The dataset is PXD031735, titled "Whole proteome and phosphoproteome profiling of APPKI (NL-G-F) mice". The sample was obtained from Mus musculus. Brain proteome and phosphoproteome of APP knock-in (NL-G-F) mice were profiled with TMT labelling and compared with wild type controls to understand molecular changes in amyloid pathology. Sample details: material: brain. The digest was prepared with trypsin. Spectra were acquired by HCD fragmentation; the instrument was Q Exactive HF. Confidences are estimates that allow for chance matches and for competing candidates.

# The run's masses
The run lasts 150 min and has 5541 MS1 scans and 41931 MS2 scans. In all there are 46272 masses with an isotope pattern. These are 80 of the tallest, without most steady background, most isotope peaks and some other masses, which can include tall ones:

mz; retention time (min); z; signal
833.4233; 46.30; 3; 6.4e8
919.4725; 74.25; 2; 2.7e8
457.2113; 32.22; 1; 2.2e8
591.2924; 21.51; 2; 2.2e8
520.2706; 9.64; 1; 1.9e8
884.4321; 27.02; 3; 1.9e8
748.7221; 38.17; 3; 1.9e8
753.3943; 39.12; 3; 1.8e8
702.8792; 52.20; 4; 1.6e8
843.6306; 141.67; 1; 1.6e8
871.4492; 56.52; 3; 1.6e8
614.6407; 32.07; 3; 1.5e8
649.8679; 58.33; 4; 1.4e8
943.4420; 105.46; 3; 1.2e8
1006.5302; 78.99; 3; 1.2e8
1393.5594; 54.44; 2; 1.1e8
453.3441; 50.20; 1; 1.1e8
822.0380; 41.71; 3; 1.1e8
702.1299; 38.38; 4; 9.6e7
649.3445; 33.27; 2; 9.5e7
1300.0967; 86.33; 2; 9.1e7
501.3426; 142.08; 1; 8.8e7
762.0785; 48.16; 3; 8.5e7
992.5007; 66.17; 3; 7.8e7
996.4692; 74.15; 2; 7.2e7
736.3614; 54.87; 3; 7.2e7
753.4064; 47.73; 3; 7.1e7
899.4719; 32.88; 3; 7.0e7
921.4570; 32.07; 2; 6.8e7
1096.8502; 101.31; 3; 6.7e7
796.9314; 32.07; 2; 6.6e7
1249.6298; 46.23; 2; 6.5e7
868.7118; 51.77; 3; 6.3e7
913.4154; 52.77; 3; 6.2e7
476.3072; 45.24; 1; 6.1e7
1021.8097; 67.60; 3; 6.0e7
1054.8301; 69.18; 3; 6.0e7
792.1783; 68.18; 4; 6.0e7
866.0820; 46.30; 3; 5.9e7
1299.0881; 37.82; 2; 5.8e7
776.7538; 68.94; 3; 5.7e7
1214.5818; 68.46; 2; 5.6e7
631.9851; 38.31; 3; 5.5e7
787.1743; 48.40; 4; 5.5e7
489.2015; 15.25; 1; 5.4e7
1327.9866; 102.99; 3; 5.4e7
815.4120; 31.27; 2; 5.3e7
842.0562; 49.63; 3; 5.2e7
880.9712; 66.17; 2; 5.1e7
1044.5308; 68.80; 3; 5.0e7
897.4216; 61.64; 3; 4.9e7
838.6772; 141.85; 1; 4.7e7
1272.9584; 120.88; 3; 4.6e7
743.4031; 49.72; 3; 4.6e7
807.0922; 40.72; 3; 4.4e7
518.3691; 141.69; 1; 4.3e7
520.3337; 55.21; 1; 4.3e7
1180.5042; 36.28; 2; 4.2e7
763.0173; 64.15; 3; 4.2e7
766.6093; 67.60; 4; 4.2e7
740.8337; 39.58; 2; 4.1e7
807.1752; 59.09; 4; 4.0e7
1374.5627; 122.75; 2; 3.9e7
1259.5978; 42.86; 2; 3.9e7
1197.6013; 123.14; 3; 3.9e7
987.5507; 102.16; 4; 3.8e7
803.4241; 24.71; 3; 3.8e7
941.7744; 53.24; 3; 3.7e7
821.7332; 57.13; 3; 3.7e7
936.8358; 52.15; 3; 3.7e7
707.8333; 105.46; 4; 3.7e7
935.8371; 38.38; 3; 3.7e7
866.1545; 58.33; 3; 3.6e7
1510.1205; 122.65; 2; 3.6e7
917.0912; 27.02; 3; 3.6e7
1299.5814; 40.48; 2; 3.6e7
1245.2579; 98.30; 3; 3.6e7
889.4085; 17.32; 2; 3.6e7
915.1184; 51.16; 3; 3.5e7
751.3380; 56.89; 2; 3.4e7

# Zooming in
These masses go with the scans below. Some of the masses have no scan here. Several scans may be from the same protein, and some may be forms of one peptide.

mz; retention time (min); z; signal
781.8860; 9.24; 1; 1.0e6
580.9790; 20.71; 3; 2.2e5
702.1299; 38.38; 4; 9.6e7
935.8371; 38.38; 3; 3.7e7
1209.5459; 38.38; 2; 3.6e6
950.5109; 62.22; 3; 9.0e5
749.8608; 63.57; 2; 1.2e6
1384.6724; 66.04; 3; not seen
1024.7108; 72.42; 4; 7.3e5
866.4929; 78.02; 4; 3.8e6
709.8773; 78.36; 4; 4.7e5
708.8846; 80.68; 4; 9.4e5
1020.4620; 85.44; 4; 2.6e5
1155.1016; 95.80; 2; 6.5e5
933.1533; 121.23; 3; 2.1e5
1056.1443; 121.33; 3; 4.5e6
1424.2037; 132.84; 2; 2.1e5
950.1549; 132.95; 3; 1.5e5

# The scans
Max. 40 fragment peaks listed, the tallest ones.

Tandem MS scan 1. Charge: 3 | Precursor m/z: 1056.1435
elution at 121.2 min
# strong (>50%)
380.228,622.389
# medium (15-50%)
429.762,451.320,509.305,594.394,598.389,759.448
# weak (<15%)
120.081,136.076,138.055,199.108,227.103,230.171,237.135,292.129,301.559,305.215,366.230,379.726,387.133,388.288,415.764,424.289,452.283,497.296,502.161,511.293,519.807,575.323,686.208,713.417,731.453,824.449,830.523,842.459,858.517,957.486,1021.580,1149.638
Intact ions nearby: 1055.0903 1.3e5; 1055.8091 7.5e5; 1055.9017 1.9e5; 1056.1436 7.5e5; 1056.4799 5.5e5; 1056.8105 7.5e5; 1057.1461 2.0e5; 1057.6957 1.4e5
Best hit: [+304.2071]-FGIHVYQFPEC[+58.0055]DS[+79.9663]DEDEDFK[+304.2071], 0.90
Source protein: Septin-5 (Septin5, Q9Z2Q6)
Identified fragments:
120.081,F immonium
136.076,Y immonium
199.108,internal-PE-CO
227.103,internal-PE
237.135,internal-HV
292.129,internal-YQ
305.215,tag ion
380.228,b4++
424.289,a1+
429.762,b5++
451.320,y1+
452.283,b1+
509.305,b2+
511.293,b6++
575.323,b7++
594.394,a3+
598.389,y2+
622.389,b3+
713.417,y3+
731.453,a4+
759.448,b4+
824.449,y4-H2O+
830.523,a5+
842.459,y4+
858.517,b5+
957.486,y5+
1021.580,b6+
1149.638,b7+

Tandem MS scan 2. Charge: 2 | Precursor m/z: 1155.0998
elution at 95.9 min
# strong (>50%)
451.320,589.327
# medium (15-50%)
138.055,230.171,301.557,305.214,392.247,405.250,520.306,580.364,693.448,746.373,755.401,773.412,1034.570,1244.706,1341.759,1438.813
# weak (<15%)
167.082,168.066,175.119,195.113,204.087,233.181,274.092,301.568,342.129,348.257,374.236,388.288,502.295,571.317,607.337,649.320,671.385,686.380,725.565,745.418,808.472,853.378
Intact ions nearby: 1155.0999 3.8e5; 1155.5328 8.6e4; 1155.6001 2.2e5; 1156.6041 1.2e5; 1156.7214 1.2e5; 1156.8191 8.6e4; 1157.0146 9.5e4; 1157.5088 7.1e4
Best hit: (+304.21)-SQS(+79.97)PSPPPLPEDLEK(+304.21), 0.95 / (+304.21)-SQSPS(+79.97)PPPLPEDLEK(+304.21), 0.05
Localization is not certain.
Source protein: Apoptotic chromatin condensation inducer in the nucleus (Acin1, Q9JIX8)
Identified fragments under the best match:
195.113,internal-PP
305.214,tag ion
342.129,internal-PED
392.247,b1+
405.250,internal-PPPL
451.320,y1+
502.295,b2-H2O+
520.306,b2+
580.364,y2+
589.327,b3-H3PO4+
649.320,internal-PPLPED
671.385,y9++
686.380,b4-H3PO4+
693.448,y3+
773.412,b5-H3PO4+
808.472,y4+
853.378,b5-H2O+
1034.570,y6+
1244.706,y8+
1341.759,y9+
1438.813,y10+

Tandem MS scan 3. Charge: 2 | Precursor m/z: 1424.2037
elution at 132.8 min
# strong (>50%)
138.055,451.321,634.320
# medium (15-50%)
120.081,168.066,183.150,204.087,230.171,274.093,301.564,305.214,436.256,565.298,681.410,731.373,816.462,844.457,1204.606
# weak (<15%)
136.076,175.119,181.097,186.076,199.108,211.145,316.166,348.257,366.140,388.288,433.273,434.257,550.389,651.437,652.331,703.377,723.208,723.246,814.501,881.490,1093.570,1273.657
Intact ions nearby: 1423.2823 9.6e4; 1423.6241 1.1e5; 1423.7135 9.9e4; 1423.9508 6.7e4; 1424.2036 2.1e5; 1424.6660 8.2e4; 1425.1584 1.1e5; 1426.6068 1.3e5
Best hit: (+304.21)-MES(+79.97)PIPILPLPT(+79.97)PDAETEK(+304.21) via the M+1 peak, 0.90
Source protein: Septin-5 (Septin5, Q9Z2Q6)
Identified fragments:
305.214,tag ion
436.256,b1+
451.321,y1+
565.298,b2+
634.320,b3-H3PO4+
681.410,y3+
731.373,b4-H3PO4+
844.457,b5-H3PO4+
881.490,y5+
1093.570,y7+
1273.657,y9-H3PO4+

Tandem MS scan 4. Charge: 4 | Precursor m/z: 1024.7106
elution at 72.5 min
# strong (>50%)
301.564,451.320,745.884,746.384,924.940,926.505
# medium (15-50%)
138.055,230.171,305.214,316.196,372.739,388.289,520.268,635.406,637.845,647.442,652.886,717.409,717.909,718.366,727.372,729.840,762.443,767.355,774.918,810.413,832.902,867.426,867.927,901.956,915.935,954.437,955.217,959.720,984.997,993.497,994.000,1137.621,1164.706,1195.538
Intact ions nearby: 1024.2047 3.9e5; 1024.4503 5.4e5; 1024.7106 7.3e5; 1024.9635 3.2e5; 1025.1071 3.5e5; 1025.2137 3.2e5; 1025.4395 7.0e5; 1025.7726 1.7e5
Best hit: (+304.21)-SVRDEVFHTDQDDPSS(+79.97)S(+79.97)DDEGM(+15.99)PYTRPVK(+304.21) via the M+2 peak, 0.30 / (+304.21)-SVRDEVFHTDQDDPS(+79.97)SS(+79.97)DDEGM(+15.99)PYTRPVK(+304.21) via the M+2 peak, 0.25 / (+304.21)-SVRDEVFHTDQDDPS(+79.97)S(+79.97)SDDEGM(+15.99)PYTRPVK(+304.21) via the M+2 peak, 0.25 / none of these, 0.20
Localization is not certain.
Source protein: WD repeat-containing protein 44 (Wdr44, Q6NVE8)
Identified fragments under the best match:
305.214,tag ion
451.320,y1+
637.845,b8++
647.442,y3+
745.884,b10++
746.384,b10++ isotope
762.443,b4+
867.426,b12++
867.927,b12++ isotope
915.935,b13-H2O++
924.940,b13++
1137.621,b7+
1164.706,y7+

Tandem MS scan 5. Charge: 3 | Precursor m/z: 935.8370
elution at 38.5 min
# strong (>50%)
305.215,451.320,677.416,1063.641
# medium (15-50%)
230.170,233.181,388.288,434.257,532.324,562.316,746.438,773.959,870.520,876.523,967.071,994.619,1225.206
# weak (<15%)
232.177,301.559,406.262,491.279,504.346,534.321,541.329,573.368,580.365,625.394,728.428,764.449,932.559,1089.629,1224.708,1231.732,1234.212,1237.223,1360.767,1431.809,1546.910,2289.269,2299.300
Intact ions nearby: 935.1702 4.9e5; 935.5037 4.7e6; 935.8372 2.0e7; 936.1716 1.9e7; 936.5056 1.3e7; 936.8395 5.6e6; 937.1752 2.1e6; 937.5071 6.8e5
Best hit: (+304.21)-EGAK(+304.21)S(+79.97)PAEAK(+304.21)S(+79.97)PEK(+304.21), 0.99
Source protein: Neurofilament heavy polypeptide (Nefh, P19246)
Identified fragments:
305.215,tag ion
406.262,a1+
434.257,b1+
451.320,y1+
491.279,b2+
504.346,internal-AK(+304.21)
532.324,b5-H3PO4++
534.321,a3+
562.316,b3+
580.365,y2+
625.394,y6-H3PO4++
677.416,y3+
746.438,y4-H3PO4+
773.959,y9-H3PO4++
932.559,b10-H3PO4++
994.619,b4+
1063.641,b5-H3PO4+
1231.732,b7-H3PO4+
1360.767,b8-H3PO4+
1431.809,b9-H3PO4+
1546.910,y9-H3PO4+

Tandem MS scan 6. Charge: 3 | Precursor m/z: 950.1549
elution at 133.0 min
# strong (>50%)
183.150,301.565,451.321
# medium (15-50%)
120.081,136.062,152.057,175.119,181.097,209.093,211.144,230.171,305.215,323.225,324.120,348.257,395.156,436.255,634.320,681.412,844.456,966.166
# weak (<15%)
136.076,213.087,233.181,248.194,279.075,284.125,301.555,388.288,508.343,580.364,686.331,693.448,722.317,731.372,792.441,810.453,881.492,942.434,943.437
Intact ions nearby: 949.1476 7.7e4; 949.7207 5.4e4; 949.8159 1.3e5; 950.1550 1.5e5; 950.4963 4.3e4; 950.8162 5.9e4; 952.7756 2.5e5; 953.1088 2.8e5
Best hit: (+304.21)-MES(+79.97)PIPILPLPT(+79.97)PDAETEK(+304.21) via the M+2 peak, 0.90
Source protein: Septin-5 (Septin5, Q9Z2Q6)
Identified fragments:
284.125,internal-PDA
305.215,tag ion
436.255,b1+
451.321,y1+
580.364,y2+
634.320,b3-H3PO4+
681.412,y3+
731.372,b4-H3PO4+
792.441,y4-H2O+
810.453,y4+
844.456,b5-H3PO4+
881.492,y5+
942.434,b5+
943.437,b5+ isotope

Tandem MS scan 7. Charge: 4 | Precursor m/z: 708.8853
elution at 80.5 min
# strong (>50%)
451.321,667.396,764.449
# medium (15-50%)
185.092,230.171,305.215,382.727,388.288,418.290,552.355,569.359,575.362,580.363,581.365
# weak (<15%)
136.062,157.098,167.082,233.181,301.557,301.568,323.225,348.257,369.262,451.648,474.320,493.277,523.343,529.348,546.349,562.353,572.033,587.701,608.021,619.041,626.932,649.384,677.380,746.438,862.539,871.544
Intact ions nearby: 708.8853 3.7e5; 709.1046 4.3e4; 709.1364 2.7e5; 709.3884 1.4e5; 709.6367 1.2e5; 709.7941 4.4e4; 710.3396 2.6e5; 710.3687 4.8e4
Best hit: (+304.21)-K(+304.21)K(+304.21)T(+79.97)VS(+79.97)FSSMPSEK(+304.21), 0.35 / (+304.21)-K(+304.21)K(+304.21)T(+79.97)VSFS(+79.97)SMPSEK(+304.21), 0.25 / (+304.21)-K(+304.21)K(+304.21)T(+79.97)VSFSS(+79.97)MPSEK(+304.21), 0.20 / (+304.21)-K(+304.21)K(+304.21)TVS(+79.97)FS(+79.97)SMPSEK(+304.21), 0.05 / none of these, 0.15
Localization is not certain.
Source protein: Inactive phospholipase C-like protein 1 (Plcl1, Q3USB7)
Identified fragments under the best match:
157.098,internal-PS-CO
167.082,internal-PS-H2O
185.092,internal-PS
305.215,tag ion
369.262,b1++
382.727,y4++
451.321,y1+
562.353,y2-H2O+
580.363,y2+
626.932,b3-H3PO4++
649.384,y3-H2O+
667.396,y3+
746.438,y4-H2O+
764.449,y4+

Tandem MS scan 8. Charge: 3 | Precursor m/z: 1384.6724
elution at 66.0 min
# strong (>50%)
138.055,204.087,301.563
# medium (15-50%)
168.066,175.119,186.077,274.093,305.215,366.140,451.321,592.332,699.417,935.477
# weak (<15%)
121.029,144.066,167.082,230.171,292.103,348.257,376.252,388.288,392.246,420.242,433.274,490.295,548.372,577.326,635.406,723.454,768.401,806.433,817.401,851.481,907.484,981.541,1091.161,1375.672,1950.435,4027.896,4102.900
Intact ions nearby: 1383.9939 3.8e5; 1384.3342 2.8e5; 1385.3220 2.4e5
Best hit: unidentified

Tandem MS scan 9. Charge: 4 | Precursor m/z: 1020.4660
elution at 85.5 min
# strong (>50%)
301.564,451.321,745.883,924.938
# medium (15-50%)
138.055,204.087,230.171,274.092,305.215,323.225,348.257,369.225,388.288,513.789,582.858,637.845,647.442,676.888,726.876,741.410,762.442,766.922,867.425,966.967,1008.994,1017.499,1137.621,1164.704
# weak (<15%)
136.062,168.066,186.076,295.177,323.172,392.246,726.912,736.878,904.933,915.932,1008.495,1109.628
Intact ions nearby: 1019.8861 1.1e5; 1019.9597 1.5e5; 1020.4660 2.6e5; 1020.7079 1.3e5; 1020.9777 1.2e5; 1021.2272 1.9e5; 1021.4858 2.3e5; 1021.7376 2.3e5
Best hit: (+304.21)-SVRDEVFHTDQDDPSS(+79.97)S(+79.97)DDEGMPYTRPVK(+304.21) via the M+1 peak, 0.30 / (+304.21)-SVRDEVFHTDQDDPS(+79.97)SS(+79.97)DDEGMPYTRPVK(+304.21) via the M+1 peak, 0.30 / (+304.21)-SVRDEVFHTDQDDPS(+79.97)S(+79.97)SDDEGMPYTRPVK(+304.21) via the M+1 peak, 0.25
Localization is not certain.
Source protein: WD repeat-containing protein 44 (Wdr44, Q6NVE8)
Identified fragments under the best match:
305.215,tag ion
392.246,b1+
451.321,y1+
582.858,y7++
637.845,b8++
647.442,y3+
676.888,y9++
736.878,b10-H2O++
741.410,y10++
745.883,b10++
762.442,b4+
867.425,b12++
915.932,b13-H2O++
924.938,b13++
1109.628,a7+
1137.621,b7+
1164.704,y7+

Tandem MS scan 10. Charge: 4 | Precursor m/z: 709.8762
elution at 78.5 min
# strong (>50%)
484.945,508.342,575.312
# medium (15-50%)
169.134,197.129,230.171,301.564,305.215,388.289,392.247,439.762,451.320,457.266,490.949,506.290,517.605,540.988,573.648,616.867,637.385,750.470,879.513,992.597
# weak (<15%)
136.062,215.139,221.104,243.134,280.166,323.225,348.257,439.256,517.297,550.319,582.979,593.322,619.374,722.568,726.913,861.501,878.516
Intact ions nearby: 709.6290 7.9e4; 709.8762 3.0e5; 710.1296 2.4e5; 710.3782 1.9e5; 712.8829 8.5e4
Best hit: (+304.21)-SNS(+79.97)PQK(+304.21)HT(+79.97)PVLELEGK(+304.21), 0.99
Source protein: Adenylyl cyclase-associated protein 2 (Cap2, Q9CYT6)
Identified fragments:
169.134,internal-PV-CO
197.129,internal-PV
215.139,internal-LE-CO
243.134,internal-LE
305.215,tag ion
392.247,b1+
439.256,internal-PVLE
451.320,y1+
506.290,b2+
508.342,y2+
575.312,b3-H3PO4+
616.867,b6-H3PO4++
619.374,y3-H2O+
637.385,y3+
750.470,y4+
861.501,y5-H2O+
879.513,y5+
992.597,y6+

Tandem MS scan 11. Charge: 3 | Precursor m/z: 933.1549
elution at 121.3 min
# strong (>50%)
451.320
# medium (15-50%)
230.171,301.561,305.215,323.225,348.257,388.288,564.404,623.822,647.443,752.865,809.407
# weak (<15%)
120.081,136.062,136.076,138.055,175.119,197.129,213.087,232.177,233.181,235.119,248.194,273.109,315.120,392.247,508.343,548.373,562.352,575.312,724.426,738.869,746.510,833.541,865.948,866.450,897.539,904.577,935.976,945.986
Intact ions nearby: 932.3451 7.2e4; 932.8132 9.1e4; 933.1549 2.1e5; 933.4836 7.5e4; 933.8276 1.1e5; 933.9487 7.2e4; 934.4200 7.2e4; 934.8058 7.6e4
Best hit: (+304.21)-SNS(+79.97)GRELTDEEILASVM(+15.99)IK(+304.21) via the M+1 peak, 0.40 / (+304.21)-SNSGRELT(+79.97)DEEILASVM(+15.99)IK(+304.21) via the M+1 peak, 0.20 / none of these, 0.40
Localization is not certain.
Source protein: WD repeat-containing protein 44 (Wdr44, Q6NVE8), if the peptide is right
Identified fragments under the best match:
305.215,tag ion
392.247,b1+
451.320,y1+
564.404,y2+
575.312,b3-H3PO4+
623.822,b9-H3PO4++
647.443,y3-CH4SO+
746.510,y4-CH4SO+
752.865,b11-H3PO4++
809.407,b12-H3PO4++
833.541,y5-CH4SO+
865.948,b13-H3PO4++
866.450,b13-H3PO4++ isotope
897.539,y5+
904.577,y6-CH4SO+

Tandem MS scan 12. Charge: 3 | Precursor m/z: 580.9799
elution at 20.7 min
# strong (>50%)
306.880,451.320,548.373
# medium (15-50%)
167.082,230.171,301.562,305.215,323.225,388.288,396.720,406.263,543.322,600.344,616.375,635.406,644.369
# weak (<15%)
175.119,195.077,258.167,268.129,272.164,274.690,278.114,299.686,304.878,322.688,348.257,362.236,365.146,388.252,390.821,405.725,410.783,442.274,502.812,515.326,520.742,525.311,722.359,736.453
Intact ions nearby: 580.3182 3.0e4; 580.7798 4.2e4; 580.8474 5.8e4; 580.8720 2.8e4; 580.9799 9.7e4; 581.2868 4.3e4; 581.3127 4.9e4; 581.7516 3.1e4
Best hit: (+304.21)-THTPS(+79.97)PTSPK(+304.21), 0.98
Source protein: Adenylyl cyclase-associated protein 2 (Cap2, Q9CYT6)
Identified fragments:
272.164,b2++
274.690,y2++
305.215,tag ion
322.688,b3++
405.725,b5-H3PO4++
406.263,b1+
451.320,y1+
515.326,a2+
525.311,b2-H2O+
543.322,b2+
548.373,y2+
616.375,a3+
635.406,y3+
644.369,b3+
736.453,y4+

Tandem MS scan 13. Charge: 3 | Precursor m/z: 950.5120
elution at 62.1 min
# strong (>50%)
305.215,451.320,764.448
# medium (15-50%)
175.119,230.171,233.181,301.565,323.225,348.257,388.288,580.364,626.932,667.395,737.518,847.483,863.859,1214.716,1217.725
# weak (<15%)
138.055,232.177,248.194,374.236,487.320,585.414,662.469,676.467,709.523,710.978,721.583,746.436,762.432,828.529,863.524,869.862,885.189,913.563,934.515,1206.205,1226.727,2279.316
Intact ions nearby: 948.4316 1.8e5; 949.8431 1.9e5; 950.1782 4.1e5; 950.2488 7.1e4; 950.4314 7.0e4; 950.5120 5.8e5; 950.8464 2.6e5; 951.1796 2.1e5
Best hit: (+304.21)-K(+304.21)K(+304.21)T(+79.97)VSFS(+79.97)SM(+15.99)PSEK(+304.21) via the M+1 peak, 0.35 / (+304.21)-K(+304.21)K(+304.21)T(+79.97)VS(+79.97)FSSM(+15.99)PSEK(+304.21) via the M+1 peak, 0.30 / (+304.21)-K(+304.21)K(+304.21)T(+79.97)VSFSS(+79.97)M(+15.99)PSEK(+304.21) via the M+1 peak, 0.30
Localization is not certain.
Source protein: Inactive phospholipase C-like protein 1 (Plcl1, Q3USB7)
Identified fragments under the best match:
305.215,tag ion
451.320,y1+
580.364,y2+
585.414,b2++
626.932,b3-H3PO4++
667.395,y3+
676.467,b4-H3PO4++
709.523,a1+
737.518,b1+
746.436,y4-H2O+
764.448,y4+
847.483,y5-CH4SO+
934.515,y6-CH4SO+

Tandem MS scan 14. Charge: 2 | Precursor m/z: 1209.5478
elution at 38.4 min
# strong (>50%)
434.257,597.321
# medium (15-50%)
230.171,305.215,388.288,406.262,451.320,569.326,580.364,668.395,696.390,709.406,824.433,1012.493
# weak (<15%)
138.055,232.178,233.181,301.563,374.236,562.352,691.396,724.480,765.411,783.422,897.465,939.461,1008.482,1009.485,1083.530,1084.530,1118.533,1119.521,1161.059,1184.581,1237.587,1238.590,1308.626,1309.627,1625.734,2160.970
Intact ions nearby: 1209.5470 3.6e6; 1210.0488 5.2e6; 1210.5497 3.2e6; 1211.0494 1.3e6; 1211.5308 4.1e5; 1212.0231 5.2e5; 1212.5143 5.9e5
Best hit: (+304.21)-EYVSNDATQS(+79.97)DDEEK(+304.21), 0.98
Source protein: WD repeat-containing protein 44 (Wdr44, Q6NVE8)
Identified fragments:
305.215,tag ion
406.262,a1+
434.257,b1+
451.320,y1+
562.352,y2-H2O+
569.326,a2+
580.364,y2+
597.321,b2+
668.395,a3+
691.396,y3-H2O+
696.390,b3+
709.406,y3+
765.411,b4-H2O+
783.422,b4+
824.433,y4+
897.465,b5+
939.461,y5+
1008.482,y6-H3PO4+
1009.485,y6-H3PO4+ isotope
1012.493,b6+
1083.530,b7+
1084.530,b7+ isotope
1184.581,b8+
1237.587,y8-H3PO4+
1238.590,y8-H3PO4+ isotope
1308.626,y9-H3PO4+
1309.627,y9-H3PO4+ isotope

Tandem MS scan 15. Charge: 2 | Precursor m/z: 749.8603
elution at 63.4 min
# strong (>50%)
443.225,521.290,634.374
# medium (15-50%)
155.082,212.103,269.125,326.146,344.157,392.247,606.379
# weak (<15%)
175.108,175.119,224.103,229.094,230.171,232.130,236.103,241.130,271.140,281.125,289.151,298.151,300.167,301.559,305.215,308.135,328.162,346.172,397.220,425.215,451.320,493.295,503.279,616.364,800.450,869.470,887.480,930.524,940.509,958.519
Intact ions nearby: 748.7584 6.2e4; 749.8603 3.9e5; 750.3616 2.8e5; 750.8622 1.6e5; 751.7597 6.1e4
Best hit: (+304.21)-SELPSS(+79.97)APGGGGV, 0.50 / (+304.21)-SELPS(+79.97)SAPGGGGV, 0.50
Localization is not certain.
Source protein: FXYD domain-containing ion transport regulator 7 (Fxyd7, P59648)
Identified fragments under the best match:
155.082,internal-PG
175.108,y2+
212.103,internal-PGG
229.094,internal-GGGG
232.130,y3+
269.125,internal-PGGG
271.140,y4-H2O+
289.151,y4+
305.215,tag ion
326.146,internal-PGGGG
346.172,y5+
392.247,b1+
443.225,y6+
493.295,a2+
503.279,b2-H2O+
521.290,b2+
606.379,a3+
616.364,b3-H2O+
634.374,b3+
800.450,b5-H2O+
887.480,b6-H3PO4+
958.519,b7-H3PO4+

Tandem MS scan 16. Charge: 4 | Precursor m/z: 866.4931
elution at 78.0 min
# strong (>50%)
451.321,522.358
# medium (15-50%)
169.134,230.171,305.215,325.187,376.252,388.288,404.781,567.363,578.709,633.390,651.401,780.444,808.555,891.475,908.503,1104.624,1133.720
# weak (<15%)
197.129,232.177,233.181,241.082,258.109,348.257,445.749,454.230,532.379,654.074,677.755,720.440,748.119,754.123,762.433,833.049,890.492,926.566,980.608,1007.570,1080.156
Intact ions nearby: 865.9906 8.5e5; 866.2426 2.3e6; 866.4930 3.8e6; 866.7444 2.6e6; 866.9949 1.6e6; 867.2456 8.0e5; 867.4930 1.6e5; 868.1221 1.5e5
Best hit: (+304.21)-AK(+304.21)PLDVK(+304.21)S(+79.97)PEAQTPVQEEAK(+304.21) via the M+1 peak, 0.98
Source protein: Neurofilament heavy polypeptide (Nefh, P19246)
Identified fragments:
169.134,internal-PV-CO
197.129,internal-PV
258.109,internal-QE
305.215,tag ion
325.187,internal-PVQ
348.257,a1+
376.252,b1+
404.781,b2++
445.749,y5-H2O++
451.321,y1+
454.230,internal-PVQE
522.358,y2+
532.379,internal-VK(+304.21)
567.363,b5++
633.390,y3-H2O+
651.401,y3+
762.433,y4-H2O+
780.444,y4+
808.555,b2+
833.049,b7++
890.492,y5-H2O+
891.475,y5-NH3+
908.503,y5+
980.608,b10-H3PO4++
1007.570,y6+
1080.156,b12-H3PO4++
1104.624,y7+
1133.720,b5+

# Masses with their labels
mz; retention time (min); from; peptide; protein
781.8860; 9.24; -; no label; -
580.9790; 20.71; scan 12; (+304.21)-THTPS(+79.97)PTSPK(+304.21); Cap2
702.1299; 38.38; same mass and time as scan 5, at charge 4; (+304.21)-EGAK(+304.21)S(+79.97)PAEAK(+304.21)S(+79.97)PEK(+304.21); Nefh
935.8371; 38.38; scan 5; (+304.21)-EGAK(+304.21)S(+79.97)PAEAK(+304.21)S(+79.97)PEK(+304.21); Nefh
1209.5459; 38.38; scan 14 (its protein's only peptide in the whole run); (+304.21)-EYVSNDATQS(+79.97)DDEEK(+304.21); Wdr44 (rests on one peptide)
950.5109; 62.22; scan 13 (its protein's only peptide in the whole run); (+304.21)-K(+304.21)K(+304.21)T(+79.97)VSFS(+79.97)SM(+15.99)PSEK(+304.21) via the M+1 peak (site uncertain); Plcl1 (rests on one peptide)
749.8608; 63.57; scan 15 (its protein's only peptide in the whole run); (+304.21)-SELPSS(+79.97)APGGGGV (site uncertain); Fxyd7 (rests on one peptide)
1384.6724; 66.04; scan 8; no label; -
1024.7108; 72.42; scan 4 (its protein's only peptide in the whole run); (+304.21)-SVRDEVFHTDQDDPSS(+79.97)S(+79.97)DDEGM(+15.99)PYTRPVK(+304.21) via the M+2 peak (site uncertain); Wdr44 (rests on one peptide)
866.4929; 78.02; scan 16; (+304.21)-AK(+304.21)PLDVK(+304.21)S(+79.97)PEAQTPVQEEAK(+304.21) via the M+1 peak; Nefh
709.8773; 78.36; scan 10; (+304.21)-SNS(+79.97)PQK(+304.21)HT(+79.97)PVLELEGK(+304.21); Cap2
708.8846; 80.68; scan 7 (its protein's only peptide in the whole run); (+304.21)-K(+304.21)K(+304.21)T(+79.97)VS(+79.97)FSSMPSEK(+304.21) (site uncertain); Plcl1 (rests on one peptide)
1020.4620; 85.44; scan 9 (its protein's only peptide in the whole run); (+304.21)-SVRDEVFHTDQDDPSS(+79.97)S(+79.97)DDEGMPYTRPVK(+304.21) via the M+1 peak (site uncertain); Wdr44 (rests on one peptide)
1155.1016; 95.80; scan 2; (+304.21)-SQS(+79.97)PSPPPLPEDLEK(+304.21) (site uncertain); Acin1
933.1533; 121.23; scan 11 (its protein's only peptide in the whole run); (+304.21)-SNS(+79.97)GRELTDEEILASVM(+15.99)IK(+304.21) via the M+1 peak (only a guess); Wdr44, if the peptide is right (rests on one peptide)
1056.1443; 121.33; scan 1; [+304.2071]-FGIHVYQFPEC[+58.0055]DS[+79.9663]DEDEDFK[+304.2071]; Septin5
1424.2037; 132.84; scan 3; (+304.21)-MES(+79.97)PIPILPLPT(+79.97)PDAETEK(+304.21) via the M+1 peak; Septin5
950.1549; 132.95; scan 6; (+304.21)-MES(+79.97)PIPILPLPT(+79.97)PDAETEK(+304.21) via the M+2 peak; Septin5

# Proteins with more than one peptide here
- Scans 1, 3 and 6: 2 peptides of Septin-5 (Septin5, Q9Z2Q6). These scans cover residues 213-232 and 325-343 of its 369 residues.
- Scans 4, 9 and 14: 2 peptides of WD repeat-containing protein 44 (Wdr44, Q6NVE8). These scans cover residues 396-410 and 458-486 of its 915 residues. Scan 11 may belong here too.
- Scans 5 and 16: 2 peptides of Neurofilament heavy polypeptide (Nefh, P19246). These scans cover residues 779-792 and 827-846 of its 1090 residues.
- Scans 10 and 12: 2 peptides of Adenylyl cyclase-associated protein 2 (Cap2, Q9CYT6). These scans cover residues 304-329 of its 476 residues.